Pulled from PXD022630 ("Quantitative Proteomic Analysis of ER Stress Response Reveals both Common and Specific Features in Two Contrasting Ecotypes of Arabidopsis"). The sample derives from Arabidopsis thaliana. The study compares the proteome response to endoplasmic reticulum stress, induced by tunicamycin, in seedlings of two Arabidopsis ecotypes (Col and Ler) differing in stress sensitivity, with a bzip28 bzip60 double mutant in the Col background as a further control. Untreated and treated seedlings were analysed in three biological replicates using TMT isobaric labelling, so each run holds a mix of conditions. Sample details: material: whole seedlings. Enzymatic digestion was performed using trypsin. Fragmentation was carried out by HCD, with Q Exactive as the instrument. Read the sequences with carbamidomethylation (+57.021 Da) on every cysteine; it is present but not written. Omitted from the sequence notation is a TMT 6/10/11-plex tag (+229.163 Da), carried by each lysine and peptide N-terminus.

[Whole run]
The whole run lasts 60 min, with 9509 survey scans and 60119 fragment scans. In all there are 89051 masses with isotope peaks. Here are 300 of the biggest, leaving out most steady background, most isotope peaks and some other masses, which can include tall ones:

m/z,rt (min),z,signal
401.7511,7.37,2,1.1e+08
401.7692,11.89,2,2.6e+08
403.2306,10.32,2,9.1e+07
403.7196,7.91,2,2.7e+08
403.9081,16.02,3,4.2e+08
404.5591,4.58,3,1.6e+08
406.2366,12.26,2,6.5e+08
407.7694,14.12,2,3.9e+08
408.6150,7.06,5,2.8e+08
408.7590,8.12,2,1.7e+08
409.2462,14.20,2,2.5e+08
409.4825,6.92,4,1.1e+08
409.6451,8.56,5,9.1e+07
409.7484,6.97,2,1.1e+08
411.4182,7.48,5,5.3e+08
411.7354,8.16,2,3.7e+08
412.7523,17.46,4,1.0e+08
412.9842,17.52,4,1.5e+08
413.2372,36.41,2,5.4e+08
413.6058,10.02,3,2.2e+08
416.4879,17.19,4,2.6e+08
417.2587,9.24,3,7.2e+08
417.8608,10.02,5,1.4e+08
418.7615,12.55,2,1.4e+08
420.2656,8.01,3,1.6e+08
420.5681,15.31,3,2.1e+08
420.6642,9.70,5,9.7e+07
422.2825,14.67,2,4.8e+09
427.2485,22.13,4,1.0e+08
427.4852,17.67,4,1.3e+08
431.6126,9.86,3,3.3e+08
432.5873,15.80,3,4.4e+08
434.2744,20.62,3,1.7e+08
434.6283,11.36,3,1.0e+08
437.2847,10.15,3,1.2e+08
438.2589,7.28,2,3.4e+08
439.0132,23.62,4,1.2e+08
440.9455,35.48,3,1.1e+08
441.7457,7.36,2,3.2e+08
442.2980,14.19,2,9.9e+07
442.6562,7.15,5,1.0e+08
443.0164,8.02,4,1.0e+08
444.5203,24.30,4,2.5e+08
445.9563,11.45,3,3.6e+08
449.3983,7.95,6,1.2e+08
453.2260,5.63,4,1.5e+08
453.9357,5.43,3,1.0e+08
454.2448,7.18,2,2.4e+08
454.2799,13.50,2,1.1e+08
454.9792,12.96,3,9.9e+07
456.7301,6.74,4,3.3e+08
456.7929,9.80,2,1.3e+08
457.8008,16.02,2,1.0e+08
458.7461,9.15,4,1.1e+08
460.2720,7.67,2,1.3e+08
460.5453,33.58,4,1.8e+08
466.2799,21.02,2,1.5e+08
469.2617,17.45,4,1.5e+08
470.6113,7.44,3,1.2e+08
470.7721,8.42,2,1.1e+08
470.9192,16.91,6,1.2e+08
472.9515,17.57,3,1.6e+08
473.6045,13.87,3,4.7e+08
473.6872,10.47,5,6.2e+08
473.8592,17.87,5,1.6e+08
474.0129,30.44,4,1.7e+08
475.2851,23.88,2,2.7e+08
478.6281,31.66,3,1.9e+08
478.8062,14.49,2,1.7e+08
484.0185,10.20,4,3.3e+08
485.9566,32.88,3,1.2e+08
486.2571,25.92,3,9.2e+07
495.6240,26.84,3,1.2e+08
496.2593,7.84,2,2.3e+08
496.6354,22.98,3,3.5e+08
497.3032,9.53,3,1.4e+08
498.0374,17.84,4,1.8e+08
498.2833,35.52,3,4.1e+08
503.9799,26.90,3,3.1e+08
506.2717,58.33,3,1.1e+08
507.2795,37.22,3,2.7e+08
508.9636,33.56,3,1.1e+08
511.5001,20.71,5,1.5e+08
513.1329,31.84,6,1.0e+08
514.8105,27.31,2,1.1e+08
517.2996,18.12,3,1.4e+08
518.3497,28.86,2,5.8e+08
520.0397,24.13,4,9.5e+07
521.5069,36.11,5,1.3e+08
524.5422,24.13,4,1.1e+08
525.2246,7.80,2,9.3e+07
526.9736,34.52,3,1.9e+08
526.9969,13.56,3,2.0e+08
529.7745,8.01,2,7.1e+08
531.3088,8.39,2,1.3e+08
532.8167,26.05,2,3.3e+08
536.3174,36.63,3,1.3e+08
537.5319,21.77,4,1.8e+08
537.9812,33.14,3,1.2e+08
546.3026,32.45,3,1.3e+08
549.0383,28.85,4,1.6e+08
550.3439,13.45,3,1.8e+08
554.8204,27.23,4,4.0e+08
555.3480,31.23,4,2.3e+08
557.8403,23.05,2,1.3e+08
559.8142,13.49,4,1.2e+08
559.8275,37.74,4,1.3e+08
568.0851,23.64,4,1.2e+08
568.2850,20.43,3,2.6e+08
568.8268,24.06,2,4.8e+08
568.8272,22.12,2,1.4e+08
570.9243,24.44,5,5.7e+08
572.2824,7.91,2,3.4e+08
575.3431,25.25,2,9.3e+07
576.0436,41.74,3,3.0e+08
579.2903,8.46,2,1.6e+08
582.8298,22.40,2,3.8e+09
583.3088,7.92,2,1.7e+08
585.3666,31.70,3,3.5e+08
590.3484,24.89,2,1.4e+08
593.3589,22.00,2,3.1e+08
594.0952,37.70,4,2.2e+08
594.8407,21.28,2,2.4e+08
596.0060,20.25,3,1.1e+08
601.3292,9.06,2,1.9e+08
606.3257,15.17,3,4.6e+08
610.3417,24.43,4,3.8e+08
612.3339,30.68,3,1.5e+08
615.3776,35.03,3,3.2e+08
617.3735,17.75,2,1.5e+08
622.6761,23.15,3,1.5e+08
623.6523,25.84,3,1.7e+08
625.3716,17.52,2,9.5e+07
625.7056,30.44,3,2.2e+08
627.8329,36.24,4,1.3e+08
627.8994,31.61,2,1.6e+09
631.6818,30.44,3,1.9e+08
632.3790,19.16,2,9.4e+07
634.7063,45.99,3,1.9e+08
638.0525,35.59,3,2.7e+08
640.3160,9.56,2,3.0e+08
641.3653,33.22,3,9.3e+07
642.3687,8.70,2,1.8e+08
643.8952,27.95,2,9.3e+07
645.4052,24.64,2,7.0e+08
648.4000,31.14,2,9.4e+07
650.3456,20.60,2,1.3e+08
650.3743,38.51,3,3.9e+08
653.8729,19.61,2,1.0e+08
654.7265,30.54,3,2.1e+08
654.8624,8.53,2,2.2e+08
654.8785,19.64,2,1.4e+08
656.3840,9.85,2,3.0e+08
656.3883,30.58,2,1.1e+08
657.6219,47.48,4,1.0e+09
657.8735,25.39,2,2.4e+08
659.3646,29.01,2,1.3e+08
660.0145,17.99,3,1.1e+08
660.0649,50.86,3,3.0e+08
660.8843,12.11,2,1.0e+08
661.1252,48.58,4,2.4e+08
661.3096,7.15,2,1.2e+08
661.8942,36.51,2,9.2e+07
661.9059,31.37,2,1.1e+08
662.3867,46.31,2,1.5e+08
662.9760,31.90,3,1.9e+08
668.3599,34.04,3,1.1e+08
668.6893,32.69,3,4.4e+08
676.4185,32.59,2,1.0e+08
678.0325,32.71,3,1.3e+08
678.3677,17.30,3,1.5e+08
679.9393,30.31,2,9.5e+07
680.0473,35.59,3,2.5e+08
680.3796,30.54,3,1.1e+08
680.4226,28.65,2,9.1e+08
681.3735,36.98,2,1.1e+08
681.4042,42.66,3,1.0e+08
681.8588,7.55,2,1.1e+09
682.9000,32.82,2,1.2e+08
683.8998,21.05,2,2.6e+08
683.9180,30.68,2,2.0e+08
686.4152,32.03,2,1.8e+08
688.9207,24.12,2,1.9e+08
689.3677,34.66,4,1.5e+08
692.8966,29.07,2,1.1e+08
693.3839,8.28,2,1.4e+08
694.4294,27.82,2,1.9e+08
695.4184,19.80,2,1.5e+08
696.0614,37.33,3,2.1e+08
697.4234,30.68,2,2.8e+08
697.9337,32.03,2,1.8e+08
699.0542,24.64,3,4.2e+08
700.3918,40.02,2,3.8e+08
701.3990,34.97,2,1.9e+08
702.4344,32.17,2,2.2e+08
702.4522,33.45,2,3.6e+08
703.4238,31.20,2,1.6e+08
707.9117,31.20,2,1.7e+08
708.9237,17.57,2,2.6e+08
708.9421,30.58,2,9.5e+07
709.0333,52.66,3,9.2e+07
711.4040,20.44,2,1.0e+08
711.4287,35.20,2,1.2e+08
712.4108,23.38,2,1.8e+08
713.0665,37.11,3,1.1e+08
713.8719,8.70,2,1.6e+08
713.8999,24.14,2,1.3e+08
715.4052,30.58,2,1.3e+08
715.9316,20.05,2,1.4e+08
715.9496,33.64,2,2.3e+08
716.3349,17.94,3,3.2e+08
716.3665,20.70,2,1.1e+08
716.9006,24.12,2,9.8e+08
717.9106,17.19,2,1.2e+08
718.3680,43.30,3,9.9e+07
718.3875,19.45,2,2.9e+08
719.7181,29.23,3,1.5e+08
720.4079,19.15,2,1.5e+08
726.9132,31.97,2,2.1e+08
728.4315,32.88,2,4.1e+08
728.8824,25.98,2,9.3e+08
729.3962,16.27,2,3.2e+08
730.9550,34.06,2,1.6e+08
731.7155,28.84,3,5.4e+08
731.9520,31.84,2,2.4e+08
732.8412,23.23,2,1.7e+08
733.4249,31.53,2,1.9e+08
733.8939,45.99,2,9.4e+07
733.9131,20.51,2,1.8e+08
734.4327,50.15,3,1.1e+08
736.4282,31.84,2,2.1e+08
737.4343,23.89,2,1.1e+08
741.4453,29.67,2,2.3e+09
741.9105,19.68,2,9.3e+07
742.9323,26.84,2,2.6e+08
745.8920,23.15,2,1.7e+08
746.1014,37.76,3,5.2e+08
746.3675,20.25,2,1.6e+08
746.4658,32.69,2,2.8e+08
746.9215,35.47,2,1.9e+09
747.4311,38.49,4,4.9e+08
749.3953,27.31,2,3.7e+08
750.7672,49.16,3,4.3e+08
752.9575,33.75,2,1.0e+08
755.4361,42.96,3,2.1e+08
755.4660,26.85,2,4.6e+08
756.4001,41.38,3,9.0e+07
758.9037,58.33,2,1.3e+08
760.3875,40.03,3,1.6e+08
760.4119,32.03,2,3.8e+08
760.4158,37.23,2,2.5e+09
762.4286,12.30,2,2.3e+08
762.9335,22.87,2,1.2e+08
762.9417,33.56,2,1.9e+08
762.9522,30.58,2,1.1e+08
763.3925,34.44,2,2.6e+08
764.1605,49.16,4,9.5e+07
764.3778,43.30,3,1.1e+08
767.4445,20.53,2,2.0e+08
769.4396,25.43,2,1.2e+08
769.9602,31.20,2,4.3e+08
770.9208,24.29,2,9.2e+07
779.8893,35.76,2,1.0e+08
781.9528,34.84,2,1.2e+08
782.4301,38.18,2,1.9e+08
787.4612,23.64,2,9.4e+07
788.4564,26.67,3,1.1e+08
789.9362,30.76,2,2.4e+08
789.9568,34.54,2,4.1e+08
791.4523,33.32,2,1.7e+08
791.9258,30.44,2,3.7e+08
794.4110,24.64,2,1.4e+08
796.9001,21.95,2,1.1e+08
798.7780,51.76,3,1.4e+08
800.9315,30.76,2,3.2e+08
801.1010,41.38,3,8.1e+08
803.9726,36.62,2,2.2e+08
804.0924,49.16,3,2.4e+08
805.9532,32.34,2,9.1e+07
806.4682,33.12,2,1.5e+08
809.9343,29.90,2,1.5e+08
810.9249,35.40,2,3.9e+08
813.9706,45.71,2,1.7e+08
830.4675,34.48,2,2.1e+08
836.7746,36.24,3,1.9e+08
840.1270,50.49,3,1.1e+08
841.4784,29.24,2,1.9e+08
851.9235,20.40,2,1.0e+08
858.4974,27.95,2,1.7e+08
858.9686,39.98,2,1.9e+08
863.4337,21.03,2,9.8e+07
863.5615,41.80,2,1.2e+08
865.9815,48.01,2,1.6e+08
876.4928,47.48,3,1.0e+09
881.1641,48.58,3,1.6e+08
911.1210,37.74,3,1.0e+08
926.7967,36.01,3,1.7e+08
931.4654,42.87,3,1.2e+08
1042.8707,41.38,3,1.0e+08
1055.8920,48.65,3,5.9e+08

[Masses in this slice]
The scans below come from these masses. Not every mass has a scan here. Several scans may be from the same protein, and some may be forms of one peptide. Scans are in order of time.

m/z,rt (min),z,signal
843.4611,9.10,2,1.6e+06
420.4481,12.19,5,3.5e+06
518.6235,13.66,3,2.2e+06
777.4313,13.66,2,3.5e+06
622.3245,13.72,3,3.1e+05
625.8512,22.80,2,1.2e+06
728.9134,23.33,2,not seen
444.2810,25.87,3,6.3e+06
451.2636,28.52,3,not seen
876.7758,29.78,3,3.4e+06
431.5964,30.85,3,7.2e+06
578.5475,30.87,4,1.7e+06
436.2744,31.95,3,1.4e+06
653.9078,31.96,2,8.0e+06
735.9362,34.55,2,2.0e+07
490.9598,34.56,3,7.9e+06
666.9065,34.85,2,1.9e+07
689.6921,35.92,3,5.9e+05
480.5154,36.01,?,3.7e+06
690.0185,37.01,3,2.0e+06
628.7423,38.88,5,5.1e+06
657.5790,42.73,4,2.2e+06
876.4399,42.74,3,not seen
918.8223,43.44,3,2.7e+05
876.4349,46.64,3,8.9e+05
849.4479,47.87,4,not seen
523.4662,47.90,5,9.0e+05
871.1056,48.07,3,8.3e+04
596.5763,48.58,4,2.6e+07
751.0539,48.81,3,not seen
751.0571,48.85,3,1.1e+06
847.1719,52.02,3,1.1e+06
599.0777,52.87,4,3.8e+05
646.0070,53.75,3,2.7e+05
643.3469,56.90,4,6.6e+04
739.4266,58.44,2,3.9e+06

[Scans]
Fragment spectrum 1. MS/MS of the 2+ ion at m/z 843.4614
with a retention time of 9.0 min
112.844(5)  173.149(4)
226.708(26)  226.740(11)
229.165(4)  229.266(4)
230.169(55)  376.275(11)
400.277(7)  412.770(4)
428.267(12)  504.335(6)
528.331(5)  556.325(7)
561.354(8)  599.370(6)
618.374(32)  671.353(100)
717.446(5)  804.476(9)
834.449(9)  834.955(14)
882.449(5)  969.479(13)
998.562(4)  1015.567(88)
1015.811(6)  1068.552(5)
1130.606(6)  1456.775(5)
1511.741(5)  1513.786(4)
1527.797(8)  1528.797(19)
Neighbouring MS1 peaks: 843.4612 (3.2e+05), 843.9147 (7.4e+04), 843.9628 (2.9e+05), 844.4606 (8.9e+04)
What it could be:
  PTQDPNSVGGGAK (near certain)
From: 26S proteasome non-ATPase regulatory subunit 2 homolog A (RPN1A, Q9SIV2)
Peak annotations: tag ion at 230.169, y1 at 376.275, a2 at 400.277, b2 at 428.267, y3 at 504.335, a3 at 528.331, b3 at 556.325, y4 at 561.354, y5 at 618.374, b4 at 671.353, y6 at 717.446, y7 at 804.476, p-H2O 2+ at 834.449, p-NH3 2+ at 834.955, b6 at 882.449, b7 at 969.479, y9 at 1015.567, b8 at 1068.552, y10 at 1130.606

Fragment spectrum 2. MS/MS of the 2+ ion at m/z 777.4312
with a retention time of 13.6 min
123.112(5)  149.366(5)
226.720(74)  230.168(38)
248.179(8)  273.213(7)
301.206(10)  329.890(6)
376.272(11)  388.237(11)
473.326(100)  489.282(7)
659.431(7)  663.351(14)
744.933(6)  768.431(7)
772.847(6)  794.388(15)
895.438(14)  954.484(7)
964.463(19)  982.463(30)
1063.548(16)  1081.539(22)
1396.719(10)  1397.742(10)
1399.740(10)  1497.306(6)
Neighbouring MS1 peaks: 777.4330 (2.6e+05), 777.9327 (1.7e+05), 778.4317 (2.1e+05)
What it could be:
  ASTSSMTSVPK (near certain)
From: 26S proteasome non-ATPase regulatory subunit 2 homolog A (RPN1A, Q9SIV2)
Peak annotations: tag ion at 230.168, a1 at 273.213, b1 at 301.206, y1 at 376.272, b2 at 388.237, y2 at 473.326, b3 at 489.282, y4 at 659.431, b5 at 663.351, p-H2O 2+ at 768.431, b6 at 794.388, b7 at 895.438, a8 at 954.484, b8-H2O at 964.463, b8 at 982.463, b9-H2O at 1063.548, b9 at 1081.539

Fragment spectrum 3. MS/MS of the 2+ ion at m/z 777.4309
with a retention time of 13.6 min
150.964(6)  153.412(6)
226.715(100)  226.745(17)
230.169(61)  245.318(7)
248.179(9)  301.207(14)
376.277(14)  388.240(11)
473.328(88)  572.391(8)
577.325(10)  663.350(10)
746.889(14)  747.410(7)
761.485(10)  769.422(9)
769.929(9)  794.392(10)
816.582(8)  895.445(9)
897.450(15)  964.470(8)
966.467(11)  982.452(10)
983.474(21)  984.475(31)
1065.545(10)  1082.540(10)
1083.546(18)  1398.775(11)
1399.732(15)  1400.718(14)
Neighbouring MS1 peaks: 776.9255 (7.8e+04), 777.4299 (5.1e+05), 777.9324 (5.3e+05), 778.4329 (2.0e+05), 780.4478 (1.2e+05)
Same precursor as scan 2 and at about the same time. Shared peaks include that scan's b1, b2, b5, b6, b7, b8, y1 and y2.
What it could be:
  ASTSSMTSVPK (near certain)
From: 26S proteasome non-ATPase regulatory subunit 2 homolog A (RPN1A, Q9SIV2)
Peak annotations: tag ion at 230.169, b1 at 301.207, y1 at 376.277, b2 at 388.240, y2 at 473.328, y3 at 572.391, b5 at 663.350, b6 at 794.392, b7 at 895.445, b8-H2O at 964.470, b8 at 982.452

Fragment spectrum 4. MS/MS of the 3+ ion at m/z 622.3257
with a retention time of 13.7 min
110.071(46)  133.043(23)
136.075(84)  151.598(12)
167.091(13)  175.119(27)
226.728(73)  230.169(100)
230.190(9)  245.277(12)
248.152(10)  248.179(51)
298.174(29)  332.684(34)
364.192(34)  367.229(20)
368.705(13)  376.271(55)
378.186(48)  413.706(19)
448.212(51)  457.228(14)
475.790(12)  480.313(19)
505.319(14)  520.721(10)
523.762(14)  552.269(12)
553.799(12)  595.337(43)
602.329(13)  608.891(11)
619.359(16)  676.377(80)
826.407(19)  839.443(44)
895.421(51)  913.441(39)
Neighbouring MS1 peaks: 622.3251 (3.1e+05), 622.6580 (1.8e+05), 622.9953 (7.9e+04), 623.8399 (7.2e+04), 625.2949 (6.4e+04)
What it could be:
  HIDCASIYGNEK (near certain)
From: Aldo-keto reductase family 4 member C8 (AKR4C8, O80944)
Peak annotations: imm. H at 110.071, imm. C(cam) at 133.043, imm. Y at 136.075, tag ion at 230.169, b3 2+ at 298.174, int SIY at 364.192, b1 at 367.229, y1 at 376.271, b4 2+ at 378.186, b5 2+ at 413.706, b6-H2O 2+ at 448.212, b6 2+ at 457.228, b2 at 480.313, y2 at 505.319, b3 at 595.337, y3-NH3 at 602.329, y3 at 619.359, y4 at 676.377, b5 at 826.407, y5 at 839.443, b6-H2O at 895.421, b6 at 913.441

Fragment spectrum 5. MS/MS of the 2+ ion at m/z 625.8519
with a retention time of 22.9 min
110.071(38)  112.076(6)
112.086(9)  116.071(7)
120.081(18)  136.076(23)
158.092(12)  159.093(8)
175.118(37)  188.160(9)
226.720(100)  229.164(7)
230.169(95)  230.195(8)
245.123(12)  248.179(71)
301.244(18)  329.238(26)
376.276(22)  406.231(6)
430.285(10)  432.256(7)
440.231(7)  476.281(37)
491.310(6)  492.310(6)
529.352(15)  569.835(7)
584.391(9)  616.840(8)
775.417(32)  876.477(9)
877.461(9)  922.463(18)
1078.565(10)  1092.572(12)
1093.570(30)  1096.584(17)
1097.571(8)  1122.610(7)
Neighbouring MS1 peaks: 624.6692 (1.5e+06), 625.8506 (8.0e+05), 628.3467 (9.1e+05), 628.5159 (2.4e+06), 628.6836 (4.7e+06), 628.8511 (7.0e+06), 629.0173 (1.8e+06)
What it could be:
  VTVMDTLSR (near certain)
From: 26S proteasome non-ATPase regulatory subunit 2 homolog A (RPN1A, Q9SIV2) (or a close relative)
Peak annotations: imm. R-NH3 at 112.086, y1-NH3 at 158.092, y1 at 175.118, tag ion at 230.169, y2-NH3 at 245.123, a1 at 301.244, b1 at 329.238, b2 at 430.285, y4 at 476.281, b3 at 529.352, p-H2O 2+ at 616.840, b5 at 775.417, y8 at 922.463

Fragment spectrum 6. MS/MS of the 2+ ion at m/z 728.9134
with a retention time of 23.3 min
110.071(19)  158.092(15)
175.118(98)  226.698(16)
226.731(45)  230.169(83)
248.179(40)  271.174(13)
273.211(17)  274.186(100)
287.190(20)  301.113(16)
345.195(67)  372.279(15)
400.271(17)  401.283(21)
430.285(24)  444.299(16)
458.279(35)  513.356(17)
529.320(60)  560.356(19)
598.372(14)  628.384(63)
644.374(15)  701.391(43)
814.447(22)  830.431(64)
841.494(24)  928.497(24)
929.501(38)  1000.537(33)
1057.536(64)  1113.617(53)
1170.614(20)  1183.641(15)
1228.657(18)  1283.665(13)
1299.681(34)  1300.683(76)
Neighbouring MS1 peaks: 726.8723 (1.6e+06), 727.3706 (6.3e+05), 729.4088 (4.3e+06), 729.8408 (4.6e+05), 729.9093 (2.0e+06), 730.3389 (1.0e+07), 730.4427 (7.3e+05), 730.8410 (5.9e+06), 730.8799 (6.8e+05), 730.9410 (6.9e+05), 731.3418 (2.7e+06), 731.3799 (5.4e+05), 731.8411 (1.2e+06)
What it could be:
  GIIAQEVAGDVR (near certain)
From: Elongation factor 2 (LOS1, Q9ASR1)
Peak annotations: y1-NH3 at 158.092, y1 at 175.118, tag ion at 230.169, y2 at 274.186, b1 at 287.190, a2 at 372.279, b2 at 400.271, b3 at 513.356, b6 at 841.494, y10 at 1057.536, y11 at 1170.614, b10 at 1183.641

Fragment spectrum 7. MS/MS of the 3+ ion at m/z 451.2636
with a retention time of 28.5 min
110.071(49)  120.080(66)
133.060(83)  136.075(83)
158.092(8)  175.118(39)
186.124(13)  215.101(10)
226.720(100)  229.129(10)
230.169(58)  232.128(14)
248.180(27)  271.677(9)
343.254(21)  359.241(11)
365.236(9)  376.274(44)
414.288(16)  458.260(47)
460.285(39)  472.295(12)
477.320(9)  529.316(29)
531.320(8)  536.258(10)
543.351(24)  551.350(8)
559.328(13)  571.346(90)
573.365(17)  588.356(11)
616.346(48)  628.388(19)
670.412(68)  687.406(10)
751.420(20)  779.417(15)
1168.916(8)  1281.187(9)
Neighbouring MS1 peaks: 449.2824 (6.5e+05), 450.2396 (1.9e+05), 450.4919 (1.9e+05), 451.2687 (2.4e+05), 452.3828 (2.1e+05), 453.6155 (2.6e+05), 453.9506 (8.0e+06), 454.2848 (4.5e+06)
What it could be:
  LSEGYLTLAR (very likely)
From: 26S proteasome non-ATPase regulatory subunit 2 homolog A (RPN1A, Q9SIV2) (or a close relative)
Peak annotations: imm. Y at 136.075, y1-NH3 at 158.092, y1 at 175.118, y2-NH3 at 229.129, tag ion at 230.169, b1 at 343.254, y3 at 359.241, y4 at 460.285, b3 at 559.328, y5 at 573.365, a4 at 588.356, b4 at 616.346, a5 at 751.420, b5 at 779.417

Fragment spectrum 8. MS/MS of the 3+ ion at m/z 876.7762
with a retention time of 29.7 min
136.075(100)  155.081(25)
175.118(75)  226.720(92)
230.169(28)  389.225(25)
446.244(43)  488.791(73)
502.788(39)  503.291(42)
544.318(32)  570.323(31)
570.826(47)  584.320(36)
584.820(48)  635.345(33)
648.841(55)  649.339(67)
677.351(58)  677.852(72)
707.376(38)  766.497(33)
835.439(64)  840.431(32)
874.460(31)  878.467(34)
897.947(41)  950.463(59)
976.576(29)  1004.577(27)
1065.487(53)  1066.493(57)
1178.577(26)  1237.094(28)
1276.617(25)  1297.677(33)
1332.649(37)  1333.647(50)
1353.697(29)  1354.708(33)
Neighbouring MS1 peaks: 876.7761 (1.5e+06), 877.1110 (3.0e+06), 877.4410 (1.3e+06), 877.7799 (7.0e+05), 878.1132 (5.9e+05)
What it could be:
  YRVENLYEGPLDDQYANAIR (near certain)
From: Elongation factor 2 (LOS1, Q9ASR1)
Peak annotations: imm. Y at 136.075, int GP at 155.081, y1 at 175.118, tag ion at 230.169, b4 2+ at 389.225, b5 2+ at 446.244, b6 2+ at 502.788, b6 2+ iso1 at 503.291, y5 at 544.318, b7 2+ at 584.320, b7 2+ iso1 at 584.820, b8 2+ at 648.841, b8 2+ iso1 at 649.339, b9 2+ at 677.351, b9 2+ iso1 at 677.852, y6 at 707.376, y7 at 835.439, b5-NH3 at 874.460, y8 at 950.463, a6 at 976.576, b6 at 1004.577, y9 at 1065.487, y9 iso1 at 1066.493, y10 at 1178.577, y12 at 1332.649, y12 iso1 at 1333.647, b9 at 1353.697, b9 iso1 at 1354.708

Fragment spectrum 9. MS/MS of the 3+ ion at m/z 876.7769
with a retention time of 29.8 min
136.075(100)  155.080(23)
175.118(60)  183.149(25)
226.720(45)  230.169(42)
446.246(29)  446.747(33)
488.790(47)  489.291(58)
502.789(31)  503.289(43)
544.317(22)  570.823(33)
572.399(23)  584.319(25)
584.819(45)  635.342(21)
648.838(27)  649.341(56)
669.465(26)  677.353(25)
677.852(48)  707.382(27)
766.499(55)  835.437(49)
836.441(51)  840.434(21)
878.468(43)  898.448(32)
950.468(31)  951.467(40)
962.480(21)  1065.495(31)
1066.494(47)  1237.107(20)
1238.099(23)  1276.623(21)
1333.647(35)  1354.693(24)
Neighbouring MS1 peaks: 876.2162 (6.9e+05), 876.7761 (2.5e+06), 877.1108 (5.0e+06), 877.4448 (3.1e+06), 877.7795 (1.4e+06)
Same precursor as scan 8 and at about the same time. Shared peaks include that scan's b8 2+, b9 2+, y1, y5, y6, y7, y8 and y9.
What it could be:
  YRVENLYEGPLDDQYANAIR (near certain)
From: Elongation factor 2 (LOS1, Q9ASR1)
Peak annotations: imm. Y at 136.075, y1 at 175.118, tag ion at 230.169, b5 2+ at 446.246, b5 2+ iso1 at 446.747, b6 2+ at 502.789, y5 at 544.317, b7 2+ at 584.319, b8 2+ at 648.838, b9 2+ at 677.353, y6 at 707.382, y7 at 835.437, y7 iso1 at 836.441, y8 at 950.468, y9 at 1065.495

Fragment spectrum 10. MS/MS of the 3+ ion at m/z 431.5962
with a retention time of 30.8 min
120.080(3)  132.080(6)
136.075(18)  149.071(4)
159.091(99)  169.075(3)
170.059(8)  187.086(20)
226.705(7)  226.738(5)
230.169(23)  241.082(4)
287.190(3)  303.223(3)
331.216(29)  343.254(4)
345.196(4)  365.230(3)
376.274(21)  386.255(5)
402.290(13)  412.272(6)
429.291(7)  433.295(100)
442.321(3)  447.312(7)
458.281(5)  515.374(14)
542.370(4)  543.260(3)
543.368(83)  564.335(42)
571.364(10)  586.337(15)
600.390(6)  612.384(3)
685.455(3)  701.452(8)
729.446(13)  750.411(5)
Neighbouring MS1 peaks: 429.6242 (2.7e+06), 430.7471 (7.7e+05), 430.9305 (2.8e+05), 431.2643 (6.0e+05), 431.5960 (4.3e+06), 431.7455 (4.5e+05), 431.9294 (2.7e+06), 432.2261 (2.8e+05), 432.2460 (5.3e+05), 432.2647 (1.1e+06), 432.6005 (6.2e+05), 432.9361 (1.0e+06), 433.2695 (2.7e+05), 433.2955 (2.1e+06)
What it could be:
  TVIWMGK (near certain)
From: Elongation factor 2 (LOS1, Q9ASR1)
Peak annotations: imm. W at 159.091, tag ion at 230.169, a1 at 303.223, b1 at 331.216, y1 at 376.274, a2 at 402.290, b2-H2O at 412.272, y2 at 433.295, a3 at 515.374, b3 at 543.368, y3 at 564.335, a4 at 701.452, b4 at 729.446, y4 at 750.411

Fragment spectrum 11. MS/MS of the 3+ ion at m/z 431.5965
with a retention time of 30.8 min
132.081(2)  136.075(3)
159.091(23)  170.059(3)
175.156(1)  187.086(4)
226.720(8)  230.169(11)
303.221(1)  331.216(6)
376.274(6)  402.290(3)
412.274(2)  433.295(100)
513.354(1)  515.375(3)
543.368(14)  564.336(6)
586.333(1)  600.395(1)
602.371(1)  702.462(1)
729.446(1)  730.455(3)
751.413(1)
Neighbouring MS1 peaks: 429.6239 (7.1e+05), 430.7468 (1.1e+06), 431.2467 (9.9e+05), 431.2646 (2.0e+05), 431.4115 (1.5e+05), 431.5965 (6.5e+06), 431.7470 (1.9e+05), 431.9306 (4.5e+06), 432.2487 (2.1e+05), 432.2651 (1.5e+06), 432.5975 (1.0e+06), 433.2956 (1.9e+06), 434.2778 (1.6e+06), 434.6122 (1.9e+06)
The same precursor as scan 10 and at about the same time. The peaks in common include scan 10's b1, b3, b4, y1, y2 and y3.
What it could be:
  TVIWMGK (near certain)
From: Elongation factor 2 (LOS1, Q9ASR1)
Peak annotations: imm. W at 159.091, tag ion at 230.169, a1 at 303.221, b1 at 331.216, y1 at 376.274, a2 at 402.290, b2-H2O at 412.274, y2 at 433.295, a3 at 515.375, b3 at 543.368, y3 at 564.336, b4 at 729.446

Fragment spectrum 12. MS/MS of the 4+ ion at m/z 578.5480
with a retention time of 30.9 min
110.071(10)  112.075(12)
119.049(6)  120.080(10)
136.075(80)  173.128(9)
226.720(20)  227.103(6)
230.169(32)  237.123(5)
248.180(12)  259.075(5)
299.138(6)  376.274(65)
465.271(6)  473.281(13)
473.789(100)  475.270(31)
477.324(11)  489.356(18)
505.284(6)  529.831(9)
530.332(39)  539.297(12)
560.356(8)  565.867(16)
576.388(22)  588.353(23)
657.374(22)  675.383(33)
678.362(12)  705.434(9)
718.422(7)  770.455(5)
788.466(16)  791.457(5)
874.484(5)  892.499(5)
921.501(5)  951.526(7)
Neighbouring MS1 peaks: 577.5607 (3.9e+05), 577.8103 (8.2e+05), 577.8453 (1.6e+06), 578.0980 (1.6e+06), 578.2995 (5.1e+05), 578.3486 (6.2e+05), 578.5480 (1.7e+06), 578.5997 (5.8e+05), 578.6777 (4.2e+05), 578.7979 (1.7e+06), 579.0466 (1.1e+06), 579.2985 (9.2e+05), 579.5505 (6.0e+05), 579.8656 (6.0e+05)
What it could be:
  STGISLYYEM(ox)TDESLK (near certain)
From: Elongation factor 2 (LOS1, Q9ASR1)
Peak annotations: imm. Y at 136.075, tag ion at 230.169, y1 at 376.274, b3 at 475.270, y2 at 489.356, a4 at 560.356, y3 at 576.388, b4 at 588.353, b5-H2O at 657.374, b5 at 675.383, y4 at 705.434, b6-H2O at 770.455, b6 at 788.466, y6 at 921.501, b7 at 951.526

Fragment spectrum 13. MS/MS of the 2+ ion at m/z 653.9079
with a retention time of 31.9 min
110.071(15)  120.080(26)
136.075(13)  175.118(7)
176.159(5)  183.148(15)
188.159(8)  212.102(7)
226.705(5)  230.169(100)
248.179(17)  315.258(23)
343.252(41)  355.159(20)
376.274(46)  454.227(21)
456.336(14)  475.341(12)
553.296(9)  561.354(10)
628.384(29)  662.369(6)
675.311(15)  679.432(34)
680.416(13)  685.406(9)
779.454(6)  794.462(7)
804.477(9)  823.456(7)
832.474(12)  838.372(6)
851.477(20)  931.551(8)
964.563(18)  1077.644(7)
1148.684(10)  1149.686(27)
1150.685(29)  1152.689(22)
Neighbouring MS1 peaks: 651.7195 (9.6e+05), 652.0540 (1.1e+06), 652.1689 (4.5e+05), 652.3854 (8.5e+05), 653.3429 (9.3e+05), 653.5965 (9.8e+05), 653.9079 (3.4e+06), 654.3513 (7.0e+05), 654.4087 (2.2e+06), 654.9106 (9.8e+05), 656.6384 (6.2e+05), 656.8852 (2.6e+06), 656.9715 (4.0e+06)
What it could be:
  LIGDGFVK (near certain)
From: Aldo-keto reductase family 4 member C8 (AKR4C8, O80944)
Peak annotations: imm. F at 120.080, tag ion at 230.169, a1 at 315.258, b1 at 343.252, y1 at 376.274, b2 at 456.336, y2 at 475.341, b4 at 628.384, y4 at 679.432, b5 at 685.406, y5 at 794.462, a6 at 804.477, b6 at 832.474, y6 at 851.477, y7 at 964.563

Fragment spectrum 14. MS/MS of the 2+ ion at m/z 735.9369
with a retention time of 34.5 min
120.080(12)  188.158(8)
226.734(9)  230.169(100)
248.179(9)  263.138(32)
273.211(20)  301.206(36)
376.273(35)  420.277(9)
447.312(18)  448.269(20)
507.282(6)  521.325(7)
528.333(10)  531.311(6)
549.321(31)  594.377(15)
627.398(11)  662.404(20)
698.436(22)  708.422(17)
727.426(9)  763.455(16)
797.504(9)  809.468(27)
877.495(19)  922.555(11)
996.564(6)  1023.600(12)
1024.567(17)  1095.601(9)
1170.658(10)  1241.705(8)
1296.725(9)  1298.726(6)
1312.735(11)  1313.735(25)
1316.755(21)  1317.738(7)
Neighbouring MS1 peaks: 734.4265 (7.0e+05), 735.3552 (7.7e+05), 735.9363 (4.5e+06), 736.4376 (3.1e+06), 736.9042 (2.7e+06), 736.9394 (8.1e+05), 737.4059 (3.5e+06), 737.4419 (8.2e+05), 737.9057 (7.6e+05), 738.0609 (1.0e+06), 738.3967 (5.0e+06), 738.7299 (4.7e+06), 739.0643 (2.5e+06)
What it could be:
  AFTLTNFAK (near certain)
From: Elongation factor 2 (LOS1, Q9ASR1)
Peak annotations: imm. F at 120.080, tag ion at 230.169, a1 at 273.211, b1 at 301.206, y1 at 376.273, a2 at 420.277, y2 at 447.312, b2 at 448.269, a3 at 521.325, b3-H2O at 531.311, b3 at 549.321, y3 at 594.377, b4 at 662.404, y4 at 708.422, p-NH3 2+ at 727.426, b5 at 763.455, y5 at 809.468, b6 at 877.495, y6 at 922.555, a7 at 996.564, y7 at 1023.600, b7 at 1024.567, b8 at 1095.601, y8 at 1170.658

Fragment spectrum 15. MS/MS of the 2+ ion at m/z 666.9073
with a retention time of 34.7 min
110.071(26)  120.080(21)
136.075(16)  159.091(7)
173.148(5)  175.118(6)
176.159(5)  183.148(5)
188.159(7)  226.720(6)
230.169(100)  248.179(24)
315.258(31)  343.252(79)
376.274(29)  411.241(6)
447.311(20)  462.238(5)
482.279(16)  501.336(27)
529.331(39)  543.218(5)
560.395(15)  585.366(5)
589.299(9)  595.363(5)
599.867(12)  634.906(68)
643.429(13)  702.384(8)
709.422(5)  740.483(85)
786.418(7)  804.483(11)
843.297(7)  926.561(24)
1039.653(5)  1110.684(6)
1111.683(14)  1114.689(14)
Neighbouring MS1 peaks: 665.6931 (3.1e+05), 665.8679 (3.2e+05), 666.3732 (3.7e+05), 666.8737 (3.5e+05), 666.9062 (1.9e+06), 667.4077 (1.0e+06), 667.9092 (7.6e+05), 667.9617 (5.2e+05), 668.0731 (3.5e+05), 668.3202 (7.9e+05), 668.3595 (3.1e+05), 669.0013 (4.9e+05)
What it could be:
  LWPM(ox)LAK (very likely)
  IWPM(ox)LAK (long shot)
The I/L forms fit the peaks equally well.
From: Elongation factor 2 (LOS1, Q9ASR1) (or a close relative)
Peak annotations (first sequence): imm. W at 159.091, tag ion at 230.169, a1 at 315.258, b1 at 343.252, y1 at 376.274, y2 at 447.311, a2 at 501.336, b2 at 529.331, y3 at 560.395, p-CH4SO 2+ at 634.906, y4-CH4SO at 643.429, b4-CH4SO at 709.422, y5-CH4SO at 740.483, y5 at 804.483, y6-CH4SO at 926.561

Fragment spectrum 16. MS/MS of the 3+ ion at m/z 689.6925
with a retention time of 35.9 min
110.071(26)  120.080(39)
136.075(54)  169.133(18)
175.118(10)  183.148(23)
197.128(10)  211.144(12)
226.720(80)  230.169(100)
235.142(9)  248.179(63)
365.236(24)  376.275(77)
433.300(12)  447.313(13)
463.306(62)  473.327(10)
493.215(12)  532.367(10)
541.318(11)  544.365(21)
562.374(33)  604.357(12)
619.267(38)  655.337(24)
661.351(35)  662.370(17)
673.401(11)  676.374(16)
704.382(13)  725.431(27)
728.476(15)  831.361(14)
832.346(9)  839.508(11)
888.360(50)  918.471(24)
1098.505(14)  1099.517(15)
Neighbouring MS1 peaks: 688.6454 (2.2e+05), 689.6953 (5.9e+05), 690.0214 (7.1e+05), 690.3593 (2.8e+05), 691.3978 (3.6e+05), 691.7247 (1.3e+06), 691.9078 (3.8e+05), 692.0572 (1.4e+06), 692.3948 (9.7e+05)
What it could be:
  NCDPDGPLMLYVSK (near certain)
From: Elongation factor 2 (LOS1, Q9ASR1) (or a close relative)
Peak annotations: imm. Y at 136.075, tag ion at 230.169, y1 at 376.275, y2 at 463.306, y3-H2O at 544.365, y3 at 562.374, b3 at 619.267, y10 2+ at 676.374, y4 at 725.431, b6 at 888.360, b8 at 1098.505, b8 iso1 at 1099.517

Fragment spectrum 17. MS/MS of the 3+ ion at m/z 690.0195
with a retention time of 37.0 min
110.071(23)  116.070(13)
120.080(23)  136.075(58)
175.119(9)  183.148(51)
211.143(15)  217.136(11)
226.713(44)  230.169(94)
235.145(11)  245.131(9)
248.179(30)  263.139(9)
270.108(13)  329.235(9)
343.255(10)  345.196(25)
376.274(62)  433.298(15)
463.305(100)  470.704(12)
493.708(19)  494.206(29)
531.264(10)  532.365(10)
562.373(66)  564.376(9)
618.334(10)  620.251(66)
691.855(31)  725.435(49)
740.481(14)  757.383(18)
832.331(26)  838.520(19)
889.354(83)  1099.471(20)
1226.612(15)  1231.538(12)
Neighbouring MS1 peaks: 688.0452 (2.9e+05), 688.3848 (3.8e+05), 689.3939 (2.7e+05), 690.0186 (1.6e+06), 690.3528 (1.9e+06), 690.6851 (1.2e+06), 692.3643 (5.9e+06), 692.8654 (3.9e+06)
Against scan 16, the neutral mass is about 0.98 Da heavier. Recurring here: scan 16's y1, y2, y3 and y4. Moved by the same mass: scan 16's b3 to 620.251, b6 to 889.354.
What it could be:
  N(deam)CDPDGPLMLYVSK (near certain)
From: Elongation factor 2 (LOS1, Q9ASR1) (or a close relative)
Peak annotations: imm. Y at 136.075, int PL-CO at 183.148, int PL at 211.143, int LM-CO at 217.136, tag ion at 230.169, int YV-CO at 235.145, int LM at 245.131, int YV at 263.139, int PDG at 270.108, b1 at 345.196, y1 at 376.274, y2 at 463.305, y3 at 562.373, int PLMLY at 618.334, b3 at 620.251, y4 at 725.435, b5 at 832.331, y5 at 838.520, b6 at 889.354

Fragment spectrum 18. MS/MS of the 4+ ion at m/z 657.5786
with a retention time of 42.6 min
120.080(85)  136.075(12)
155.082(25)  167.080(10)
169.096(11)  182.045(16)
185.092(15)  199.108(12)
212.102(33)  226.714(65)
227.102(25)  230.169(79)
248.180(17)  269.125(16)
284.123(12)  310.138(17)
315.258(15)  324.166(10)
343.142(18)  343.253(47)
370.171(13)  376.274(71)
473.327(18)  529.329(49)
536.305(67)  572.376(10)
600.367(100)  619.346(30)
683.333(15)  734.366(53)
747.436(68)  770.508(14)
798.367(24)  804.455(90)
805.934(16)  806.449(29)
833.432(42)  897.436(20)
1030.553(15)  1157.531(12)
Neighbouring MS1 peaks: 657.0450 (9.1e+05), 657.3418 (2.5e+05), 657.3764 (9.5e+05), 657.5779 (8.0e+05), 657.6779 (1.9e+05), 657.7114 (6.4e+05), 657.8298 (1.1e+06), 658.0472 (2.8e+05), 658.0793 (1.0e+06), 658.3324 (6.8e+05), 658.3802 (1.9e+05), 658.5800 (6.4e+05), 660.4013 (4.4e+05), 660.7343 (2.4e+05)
What it could be:
  IWAFGPETTGPNMVVDM(ox)CK (near certain)
From: Elongation factor 2 (LOS1, Q9ASR1)
Peak annotations: imm. F at 120.080, int GP at 155.082, int PE-CO at 199.108, int PN at 212.102, int PE at 227.102, tag ion at 230.169, int GPN at 269.125, int GPE at 284.123, a1 at 315.258, int PNM at 343.142, b1 at 343.253, int TGPN at 370.171, y1 at 376.274, b2 at 529.329, y2 at 536.305, a3 at 572.376, b3 at 600.367, y3-CH4SO at 619.346, y3 at 683.333, y4-CH4SO at 734.366, b4 at 747.436, y4 at 798.367, b5 at 804.455, y5-CH4SO at 833.432, y5 at 897.436, b7 at 1030.553

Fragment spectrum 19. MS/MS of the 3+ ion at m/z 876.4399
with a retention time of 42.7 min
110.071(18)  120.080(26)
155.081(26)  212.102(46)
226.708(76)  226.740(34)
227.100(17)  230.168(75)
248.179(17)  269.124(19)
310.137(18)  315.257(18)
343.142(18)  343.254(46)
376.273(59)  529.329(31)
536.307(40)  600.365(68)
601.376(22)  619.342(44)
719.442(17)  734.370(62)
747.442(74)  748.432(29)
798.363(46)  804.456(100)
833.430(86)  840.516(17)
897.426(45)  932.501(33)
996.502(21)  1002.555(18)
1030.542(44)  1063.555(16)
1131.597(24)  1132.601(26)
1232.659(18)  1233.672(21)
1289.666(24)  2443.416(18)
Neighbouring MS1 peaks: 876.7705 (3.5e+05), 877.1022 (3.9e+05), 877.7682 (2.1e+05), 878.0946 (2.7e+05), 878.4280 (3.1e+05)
Same neutral mass as scan 18, at another charge and at about the same time. The peaks in common include scan 18's b3, b4, b5, b7, y1, y2, y4 and y5.
What it could be:
  IWAFGPETTGPNMVVDM(ox)CK (near certain)
From: Elongation factor 2 (LOS1, Q9ASR1)
Peak annotations: imm. F at 120.080, int GP at 155.081, int PN at 212.102, int PE at 227.100, tag ion at 230.168, int GPN at 269.124, a1 at 315.257, int PNM at 343.142, b1 at 343.254, y1 at 376.273, b2 at 529.329, y2 at 536.307, b3 at 600.365, b3 iso1 at 601.376, y3-CH4SO at 619.342, a4 at 719.442, y4-CH4SO at 734.370, b4 at 747.442, y4 at 798.363, b5 at 804.456, y5-CH4SO at 833.430, y5 at 897.426, y6-CH4SO at 932.501, y6 at 996.502, a7 at 1002.555, b7 at 1030.542, y7-CH4SO at 1063.555, b8 at 1131.597, b8 iso1 at 1132.601, b9 at 1232.659, b9 iso1 at 1233.672, b10 at 1289.666

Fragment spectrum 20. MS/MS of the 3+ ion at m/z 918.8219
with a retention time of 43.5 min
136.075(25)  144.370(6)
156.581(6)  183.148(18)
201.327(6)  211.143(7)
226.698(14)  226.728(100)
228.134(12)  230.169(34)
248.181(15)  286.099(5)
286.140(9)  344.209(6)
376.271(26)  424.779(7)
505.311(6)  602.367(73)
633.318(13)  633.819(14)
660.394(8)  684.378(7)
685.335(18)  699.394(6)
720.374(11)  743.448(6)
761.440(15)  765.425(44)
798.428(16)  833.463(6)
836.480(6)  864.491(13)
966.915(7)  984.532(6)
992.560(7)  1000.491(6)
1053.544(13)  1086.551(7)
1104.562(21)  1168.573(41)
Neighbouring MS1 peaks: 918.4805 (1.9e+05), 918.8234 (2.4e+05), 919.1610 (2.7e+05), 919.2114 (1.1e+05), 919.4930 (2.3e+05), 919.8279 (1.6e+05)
What it could be:
  VIM(ox)ATYEDPLLGDVQVYPEK (near certain)
From: Elongation factor 2 (LOS1, Q9ASR1)
Peak annotations: imm. Y at 136.075, int PL-CO at 183.148, int PL at 211.143, int VQ at 228.134, tag ion at 230.169, int LGD at 286.140, y1 at 376.271, y2 at 505.311, y3 at 602.367, b4 at 660.394, b5-H2O at 743.448, b5 at 761.440, y4 at 765.425, y5 at 864.491, y6 at 992.560, b7 at 1053.544, b8-CH4SO at 1104.562, b8 at 1168.573

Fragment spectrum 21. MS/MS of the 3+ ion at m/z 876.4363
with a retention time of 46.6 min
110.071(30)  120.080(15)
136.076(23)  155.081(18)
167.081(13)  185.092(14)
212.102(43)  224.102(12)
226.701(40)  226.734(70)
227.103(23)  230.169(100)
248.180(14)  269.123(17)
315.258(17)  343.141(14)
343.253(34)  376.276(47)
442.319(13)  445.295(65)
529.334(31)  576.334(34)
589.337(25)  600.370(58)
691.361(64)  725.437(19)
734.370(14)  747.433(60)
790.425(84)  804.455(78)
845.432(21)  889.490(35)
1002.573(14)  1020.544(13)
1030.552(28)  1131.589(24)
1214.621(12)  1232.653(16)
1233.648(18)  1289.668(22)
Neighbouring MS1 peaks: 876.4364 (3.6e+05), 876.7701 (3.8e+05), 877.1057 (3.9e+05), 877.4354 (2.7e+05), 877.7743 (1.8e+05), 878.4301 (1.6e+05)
The same neutral mass as scan 18, at another charge, but 4 min later. The peaks in common include that scan's b1, b2, b3, b4, b5, b7 and y1.
What it could be:
  IWAFGPETTGPNMVVDM(ox)CK (toss-up)
  IWAFGPETTGPNM(ox)VVDMCK (toss-up)
Same sequence; the site is what is uncertain.
From: Elongation factor 2 (LOS1, Q9ASR1)
Peak annotations (first sequence): imm. F at 120.080, tag ion at 230.169, int GPN at 269.123, a1 at 315.258, int PNM at 343.141, b1 at 343.253, y1 at 376.276, b2 at 529.334, b3 at 600.370, y4-CH4SO at 734.370, b4 at 747.433, b5 at 804.455, b7 at 1030.552, b8 at 1131.589, b9-H2O at 1214.621, b9 at 1232.653, b9 iso1 at 1233.648, b10 at 1289.668

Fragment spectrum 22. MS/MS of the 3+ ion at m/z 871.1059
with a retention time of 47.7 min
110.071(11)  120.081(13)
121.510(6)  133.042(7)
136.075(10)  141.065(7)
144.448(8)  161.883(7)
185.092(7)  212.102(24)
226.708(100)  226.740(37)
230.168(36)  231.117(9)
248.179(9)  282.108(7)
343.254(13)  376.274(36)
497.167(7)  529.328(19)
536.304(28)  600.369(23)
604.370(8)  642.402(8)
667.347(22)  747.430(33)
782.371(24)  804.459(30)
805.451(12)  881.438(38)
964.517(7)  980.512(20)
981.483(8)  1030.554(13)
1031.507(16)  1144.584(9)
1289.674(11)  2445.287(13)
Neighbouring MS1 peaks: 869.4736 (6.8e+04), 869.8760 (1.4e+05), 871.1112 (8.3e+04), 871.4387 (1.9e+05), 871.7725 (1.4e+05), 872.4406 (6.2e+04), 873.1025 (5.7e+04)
Relative to scan 18, this peptide measures about 15.99 Da lighter. Recurring here: scan 18's b1, b2, b3, b4, b5, b7, y1 and y2. Moved by the same mass: scan 18's y3 to 667.347, y4 to 782.371, y5 to 881.438.
What it could be:
  IWAFGPETTGPNMVVDMCK (near certain)
From: Elongation factor 2 (LOS1, Q9ASR1)
Peak annotations: imm. F at 120.081, imm. C(cam) at 133.042, int PN at 212.102, tag ion at 230.168, int MV at 231.117, b1 at 343.254, y1 at 376.274, b2 at 529.328, y2 at 536.304, b3 at 600.369, y3 at 667.347, b4 at 747.430, y4 at 782.371, b5 at 804.459, b5 iso1 at 805.451, y5 at 881.438, y6 at 980.512, b7 at 1030.554, b10 at 1289.674

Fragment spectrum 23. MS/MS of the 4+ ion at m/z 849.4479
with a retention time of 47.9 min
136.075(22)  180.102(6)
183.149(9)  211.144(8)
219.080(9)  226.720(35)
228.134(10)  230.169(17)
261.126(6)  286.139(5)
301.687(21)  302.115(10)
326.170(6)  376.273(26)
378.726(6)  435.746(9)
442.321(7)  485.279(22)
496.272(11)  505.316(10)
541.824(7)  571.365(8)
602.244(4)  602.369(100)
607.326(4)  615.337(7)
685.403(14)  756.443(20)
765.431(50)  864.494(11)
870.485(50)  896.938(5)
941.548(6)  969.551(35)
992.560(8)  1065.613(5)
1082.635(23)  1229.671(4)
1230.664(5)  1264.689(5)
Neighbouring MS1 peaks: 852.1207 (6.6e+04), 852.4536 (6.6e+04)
Relative to scan 20, this peptide measures about 640.32 Da heavier. Recurring here: that scan's y1, y2, y3, y4, y5 and y6.
What it could be:
  VIENANVIM(ox)ATYEDPLLGDVQVYPEK (near certain)
From: Elongation factor 2 (LOS1, Q9ASR1)
Peak annotations: imm. Y at 136.075, int PL-CO at 183.149, int PL at 211.144, int M(ox)A at 219.080, int VQ at 228.134, tag ion at 230.169, int IM(ox) at 261.126, int LGD at 286.139, y3 2+ at 301.687, int DPL at 326.170, y1 at 376.273, b2 at 442.321, int PLLGD at 496.272, y2 at 505.316, b3 at 571.365, y3 at 602.369, b4 at 685.403, b5 at 756.443, y4 at 765.431, y5 at 864.494, b6 at 870.485, a7 at 941.548, b7 at 969.551, y6 at 992.560, b8-NH3 at 1065.613, b8 at 1082.635, b9 at 1229.671, b9 iso1 at 1230.664

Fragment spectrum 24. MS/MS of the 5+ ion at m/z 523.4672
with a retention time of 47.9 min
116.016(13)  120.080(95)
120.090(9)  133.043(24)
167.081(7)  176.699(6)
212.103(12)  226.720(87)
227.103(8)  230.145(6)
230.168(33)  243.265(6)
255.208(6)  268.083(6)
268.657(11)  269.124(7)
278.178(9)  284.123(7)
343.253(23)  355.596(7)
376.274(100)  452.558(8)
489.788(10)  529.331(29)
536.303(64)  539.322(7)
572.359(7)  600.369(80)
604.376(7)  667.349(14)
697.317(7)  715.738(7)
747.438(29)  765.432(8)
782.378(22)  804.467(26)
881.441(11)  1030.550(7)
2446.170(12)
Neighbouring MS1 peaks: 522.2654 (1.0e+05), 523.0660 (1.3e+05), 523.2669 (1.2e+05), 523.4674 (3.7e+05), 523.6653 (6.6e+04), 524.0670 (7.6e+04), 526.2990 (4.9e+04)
What it could be:
  IWAFGPETTGPNMVVDMCK with an M+2 precursor (near certain)
From: Elongation factor 2 (LOS1, Q9ASR1)
Peak annotations: imm. F at 120.080, imm. C(cam) at 133.043, int PN at 212.103, int PE at 227.103, tag ion at 230.168, y2 2+ at 268.657, int GPN at 269.124, int GPE at 284.123, b1 at 343.253, y1 at 376.274, b2 at 529.331, y2 at 536.303, b3 at 600.369, y3 at 667.349, b4 at 747.438, y4 at 782.378, b5 at 804.467, y5 at 881.441, b7 at 1030.550

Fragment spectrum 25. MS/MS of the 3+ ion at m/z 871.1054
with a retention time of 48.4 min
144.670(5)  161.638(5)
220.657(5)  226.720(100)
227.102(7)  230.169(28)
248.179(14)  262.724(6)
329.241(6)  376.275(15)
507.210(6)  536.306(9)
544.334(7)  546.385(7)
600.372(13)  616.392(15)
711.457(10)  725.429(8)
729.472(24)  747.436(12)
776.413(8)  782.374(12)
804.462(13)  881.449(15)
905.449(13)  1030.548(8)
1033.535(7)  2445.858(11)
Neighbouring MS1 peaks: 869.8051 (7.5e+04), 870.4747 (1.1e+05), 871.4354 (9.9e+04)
Same precursor as scan 22. The peaks in common include that scan's b3, b4, b5, b7, y1, y2, y4 and y5.
What it could be:
  IWAFGPETTGPNMVVDMCK (very likely)
From: Elongation factor 2 (LOS1, Q9ASR1)
Peak annotations: tag ion at 230.169, y1 at 376.275, y2 at 536.306, b3 at 600.372, b4 at 747.436, y4 at 782.374, b5 at 804.462, y5 at 881.449, b7 at 1030.548

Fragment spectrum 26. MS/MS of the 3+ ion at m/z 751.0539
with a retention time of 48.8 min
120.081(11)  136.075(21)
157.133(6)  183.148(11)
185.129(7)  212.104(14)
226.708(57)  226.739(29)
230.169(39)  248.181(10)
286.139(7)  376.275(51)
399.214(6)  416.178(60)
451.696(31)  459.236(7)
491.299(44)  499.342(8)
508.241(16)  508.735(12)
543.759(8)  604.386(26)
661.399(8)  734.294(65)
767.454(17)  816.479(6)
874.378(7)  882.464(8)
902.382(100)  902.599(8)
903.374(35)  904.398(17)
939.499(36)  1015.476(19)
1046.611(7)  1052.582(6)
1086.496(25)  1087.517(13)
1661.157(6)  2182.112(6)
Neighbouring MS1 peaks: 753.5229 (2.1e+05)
What it could be:
  NDCDPALALLGDYIDK (very likely)
From: 26S proteasome non-ATPase regulatory subunit 2 homolog A (RPN1A, Q9SIV2)
Peak annotations: imm. Y at 136.075, int AL-CO at 157.133, int AL at 185.129, tag ion at 230.169, int LGD at 286.139, y1 at 376.275, b2 at 459.236, y2 at 491.299, y3 at 604.386, b4 at 734.294, y4 at 767.454, a6 at 874.378, y5 at 882.464, b6 at 902.382, b6 iso1 at 903.374, y6 at 939.499, b7 at 1015.476, y7 at 1052.582, b8 at 1086.496, b8 iso1 at 1087.517

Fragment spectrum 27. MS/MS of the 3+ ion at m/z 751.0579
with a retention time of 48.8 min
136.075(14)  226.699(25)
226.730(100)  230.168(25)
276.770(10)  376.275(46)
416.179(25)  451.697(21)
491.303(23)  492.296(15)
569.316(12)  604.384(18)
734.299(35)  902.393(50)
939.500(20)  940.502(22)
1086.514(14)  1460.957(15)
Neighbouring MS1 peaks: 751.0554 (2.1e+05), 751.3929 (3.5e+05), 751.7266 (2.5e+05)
The same precursor as scan 26 and at about the same time. The peaks in common include that scan's b4, b6, b8, y1, y2, y3 and y6.
What it could be:
  NDCDPALALLGDYIDK (very likely)
From: 26S proteasome non-ATPase regulatory subunit 2 homolog A (RPN1A, Q9SIV2)
Peak annotations: imm. Y at 136.075, tag ion at 230.168, y1 at 376.275, y2 at 491.303, y3 at 604.384, b4 at 734.299, b6 at 902.393, y6 at 939.500, y6 iso1 at 940.502, b8 at 1086.514

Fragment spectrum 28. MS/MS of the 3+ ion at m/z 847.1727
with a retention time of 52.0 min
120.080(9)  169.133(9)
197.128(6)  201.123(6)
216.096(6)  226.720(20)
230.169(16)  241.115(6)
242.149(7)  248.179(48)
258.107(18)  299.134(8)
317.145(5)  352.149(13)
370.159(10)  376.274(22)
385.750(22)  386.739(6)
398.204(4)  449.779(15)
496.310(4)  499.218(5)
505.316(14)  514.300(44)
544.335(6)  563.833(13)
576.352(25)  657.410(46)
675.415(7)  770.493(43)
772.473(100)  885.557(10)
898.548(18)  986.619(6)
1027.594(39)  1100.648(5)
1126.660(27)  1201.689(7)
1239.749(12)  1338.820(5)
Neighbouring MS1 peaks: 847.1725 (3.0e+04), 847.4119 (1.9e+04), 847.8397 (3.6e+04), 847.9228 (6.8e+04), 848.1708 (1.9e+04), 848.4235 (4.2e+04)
What it could be:
  LSGGLLQEVIVTNTLPVAEK (near certain)
From: Ribose-phosphate pyrophosphokinase 1, chloroplastic (PRS1, Q42581)
Peak annotations: int PV-CO at 169.133, int PV at 197.128, int VT at 201.123, int TN at 216.096, tag ion at 230.169, int LQ at 242.149, int QE at 258.107, int TNT-H2O at 299.134, int TNT at 317.145, y1 at 376.274, y5 2+ at 386.739, y2 at 505.316, y3 at 576.352, b5 at 657.410, y4 at 675.415, b6 at 770.493, y5 at 772.473, y6 at 885.557, b7 at 898.548, b8 at 1027.594, y8 at 1100.648, b9 at 1126.660, y9 at 1201.689, b10 at 1239.749, b11 at 1338.820

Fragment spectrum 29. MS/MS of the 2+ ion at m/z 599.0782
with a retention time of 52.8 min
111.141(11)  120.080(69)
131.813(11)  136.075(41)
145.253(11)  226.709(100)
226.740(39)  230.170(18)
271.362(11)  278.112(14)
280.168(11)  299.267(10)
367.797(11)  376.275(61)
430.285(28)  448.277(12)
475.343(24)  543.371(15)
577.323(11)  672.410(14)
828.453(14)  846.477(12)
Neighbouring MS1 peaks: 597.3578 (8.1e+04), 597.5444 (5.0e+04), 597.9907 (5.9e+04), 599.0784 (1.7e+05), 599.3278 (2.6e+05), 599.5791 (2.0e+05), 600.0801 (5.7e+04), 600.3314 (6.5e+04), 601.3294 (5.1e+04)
What it could be: unassigned

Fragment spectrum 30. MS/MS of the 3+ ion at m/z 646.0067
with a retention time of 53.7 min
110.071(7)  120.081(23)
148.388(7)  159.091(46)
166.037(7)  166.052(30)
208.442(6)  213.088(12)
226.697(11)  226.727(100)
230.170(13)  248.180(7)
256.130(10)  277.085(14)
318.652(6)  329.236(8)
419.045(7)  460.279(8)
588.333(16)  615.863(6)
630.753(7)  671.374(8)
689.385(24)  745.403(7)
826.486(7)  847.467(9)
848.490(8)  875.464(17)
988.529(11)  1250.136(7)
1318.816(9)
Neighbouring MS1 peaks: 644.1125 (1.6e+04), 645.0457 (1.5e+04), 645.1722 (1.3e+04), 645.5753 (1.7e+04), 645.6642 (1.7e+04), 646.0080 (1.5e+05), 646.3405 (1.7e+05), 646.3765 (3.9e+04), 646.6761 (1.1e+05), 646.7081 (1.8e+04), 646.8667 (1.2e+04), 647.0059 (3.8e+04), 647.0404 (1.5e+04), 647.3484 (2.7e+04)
What it could be:
  VMQTWLPASTALLEM(ox) (near certain)
From: Elongation factor 2 (LOS1, Q9ASR1)
Peak annotations: imm. W at 159.091, y1 at 166.052, tag ion at 230.170, int PAS at 256.130, y2-H2O at 277.085, b1 at 329.236, b2 at 460.279, b3 at 588.333, b4-H2O at 671.374, b4 at 689.385, a5 at 847.467, b5 at 875.464, b6 at 988.529

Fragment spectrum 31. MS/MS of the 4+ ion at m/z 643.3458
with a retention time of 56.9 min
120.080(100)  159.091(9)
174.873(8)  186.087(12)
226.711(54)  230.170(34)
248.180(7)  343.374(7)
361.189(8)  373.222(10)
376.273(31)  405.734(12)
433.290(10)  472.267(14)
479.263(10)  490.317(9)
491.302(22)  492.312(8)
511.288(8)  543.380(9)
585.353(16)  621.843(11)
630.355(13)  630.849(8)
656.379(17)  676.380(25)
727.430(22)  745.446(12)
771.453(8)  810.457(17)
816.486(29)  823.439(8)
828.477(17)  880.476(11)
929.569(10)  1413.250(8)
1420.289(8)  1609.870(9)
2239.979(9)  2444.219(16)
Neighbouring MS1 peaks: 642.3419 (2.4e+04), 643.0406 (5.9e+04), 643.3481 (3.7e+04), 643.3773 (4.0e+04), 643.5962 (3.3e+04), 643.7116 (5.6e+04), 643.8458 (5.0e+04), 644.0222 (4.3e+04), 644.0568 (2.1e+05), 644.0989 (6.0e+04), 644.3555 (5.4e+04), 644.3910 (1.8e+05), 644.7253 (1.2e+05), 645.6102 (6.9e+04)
What it could be:
  QNLAATFVNAFVNAGFGQDK (near certain)
From: 26S proteasome non-ATPase regulatory subunit 2 homolog A (RPN1A, Q9SIV2)
Peak annotations: imm. F at 120.080, int NA at 186.087, tag ion at 230.170, int FVN at 361.189, y1 at 376.273, b2 at 472.267, y2 at 491.302, y2 iso1 at 492.312, b3 at 585.353, b4 at 656.379, y4 at 676.380, b5 at 727.430, b6-H2O at 810.457, y5 at 823.439, b6 at 828.477, y6 at 880.476

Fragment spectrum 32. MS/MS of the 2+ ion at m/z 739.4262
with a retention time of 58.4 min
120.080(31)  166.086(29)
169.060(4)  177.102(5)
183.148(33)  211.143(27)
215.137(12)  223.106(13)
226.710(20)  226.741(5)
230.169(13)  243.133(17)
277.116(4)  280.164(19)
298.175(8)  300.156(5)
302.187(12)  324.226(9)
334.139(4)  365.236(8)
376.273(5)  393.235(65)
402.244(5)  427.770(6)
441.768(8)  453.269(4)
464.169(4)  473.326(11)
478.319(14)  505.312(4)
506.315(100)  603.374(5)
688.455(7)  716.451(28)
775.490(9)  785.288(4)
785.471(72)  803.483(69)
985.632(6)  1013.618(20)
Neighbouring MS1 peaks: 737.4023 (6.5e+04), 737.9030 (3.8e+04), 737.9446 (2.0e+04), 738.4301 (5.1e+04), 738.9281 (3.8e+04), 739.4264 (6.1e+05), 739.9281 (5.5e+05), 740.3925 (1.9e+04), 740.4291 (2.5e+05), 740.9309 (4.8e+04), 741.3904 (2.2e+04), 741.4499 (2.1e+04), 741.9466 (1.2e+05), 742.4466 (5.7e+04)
What it could be:
  YIPLSPILEGF (near certain)
From: 26S proteasome non-ATPase regulatory subunit 2 homolog A (RPN1A, Q9SIV2) (or a close relative)
Peak annotations: imm. F at 120.080, y1 at 166.086, int IP-CO at 183.148, int IP at 211.143, int LE-CO at 215.137, y2 at 223.106, tag ion at 230.169, int LE at 243.133, int PLS-H2O at 280.164, int PLS at 298.175, int LEG at 300.156, int IPL at 324.226, y3-H2O at 334.139, a1 at 365.236, b1 at 393.235, int PILE at 453.269, a2 at 478.319, b2 at 506.315, a4 at 688.455, b4 at 716.451, a5 at 775.490, b5-H2O at 785.471, b5 at 803.483, a7 at 985.632, b7 at 1013.618

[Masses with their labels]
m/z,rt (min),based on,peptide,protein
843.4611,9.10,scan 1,PTQDPNSVGGGAK,RPN1A
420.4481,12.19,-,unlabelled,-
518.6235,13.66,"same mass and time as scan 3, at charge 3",ASTSSMTSVPK,RPN1A
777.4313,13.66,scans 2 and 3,ASTSSMTSVPK,RPN1A
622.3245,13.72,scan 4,HIDCASIYGNEK,AKR4C8
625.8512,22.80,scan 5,VTVMDTLSR,RPN1A (or a close relative)
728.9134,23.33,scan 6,GIIAQEVAGDVR,LOS1
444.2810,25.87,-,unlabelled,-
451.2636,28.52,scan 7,LSEGYLTLAR,RPN1A (or a close relative)
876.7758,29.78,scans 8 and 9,YRVENLYEGPLDDQYANAIR,LOS1
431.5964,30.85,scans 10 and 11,TVIWMGK,LOS1
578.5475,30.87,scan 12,STGISLYYEM(ox)TDESLK,LOS1
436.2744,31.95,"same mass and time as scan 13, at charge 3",LIGDGFVK,AKR4C8
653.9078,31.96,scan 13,LIGDGFVK,AKR4C8
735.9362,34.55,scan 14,AFTLTNFAK,LOS1
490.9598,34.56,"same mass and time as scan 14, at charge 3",AFTLTNFAK,LOS1
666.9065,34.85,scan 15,LWPM(ox)LAK,LOS1 (or a close relative)
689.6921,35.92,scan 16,NCDPDGPLMLYVSK,LOS1 (or a close relative)
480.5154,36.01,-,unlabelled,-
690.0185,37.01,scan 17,N(deam)CDPDGPLMLYVSK,LOS1 (or a close relative)
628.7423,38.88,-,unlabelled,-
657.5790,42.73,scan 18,IWAFGPETTGPNMVVDM(ox)CK,LOS1
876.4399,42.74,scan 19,IWAFGPETTGPNMVVDM(ox)CK,LOS1
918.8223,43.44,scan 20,VIM(ox)ATYEDPLLGDVQVYPEK,LOS1
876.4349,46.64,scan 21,IWAFGPETTGPNMVVDM(ox)CK (site uncertain),LOS1
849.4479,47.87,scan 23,VIENANVIM(ox)ATYEDPLLGDVQVYPEK,LOS1
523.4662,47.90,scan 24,IWAFGPETTGPNMVVDMCK with an M+2 precursor,LOS1
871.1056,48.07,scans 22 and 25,IWAFGPETTGPNMVVDMCK,LOS1
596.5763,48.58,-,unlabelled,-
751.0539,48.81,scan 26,NDCDPALALLGDYIDK,RPN1A
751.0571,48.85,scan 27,NDCDPALALLGDYIDK,RPN1A
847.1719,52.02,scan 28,LSGGLLQEVIVTNTLPVAEK,PRS1
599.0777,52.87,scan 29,unlabelled,-
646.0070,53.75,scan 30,VMQTWLPASTALLEM(ox),LOS1
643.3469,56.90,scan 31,QNLAATFVNAFVNAGFGQDK,RPN1A
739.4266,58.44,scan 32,YIPLSPILEGF,RPN1A (or a close relative)

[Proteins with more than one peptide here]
- Scans 1, 2, 3, 5, 7, 26, 27, 31 and 32: 7 peptides of 26S proteasome non-ATPase regulatory subunit 2 homolog A (RPN1A, Q9SIV2). These scans cover residues 3-15, 78-88, 325-334, 368-387, 462-477, 686-694 and 869-879 of its 891 residues. 3 of the peptides could also come from a close relative.
- Scans 4 and 13: 2 peptides of Aldo-keto reductase family 4 member C8 (AKR4C8, O80944). These scans cover residues 41-52 and 61-68 of its 311 residues.
- Scans 6, 8, 9, 10, 11, 12, 14, 15, 16, 17, 18, 19, 20, 21, 22, 23, 24, 25 and 30: 11 peptides of Elongation factor 2 (LOS1, Q9ASR1). These scans cover residues 44-55, 72-87, 181-206, 219-227, 294-300, 321-335, 349-382, 432-438 and 634-652 of its 843 residues. 2 of the peptides could also come from a close relative.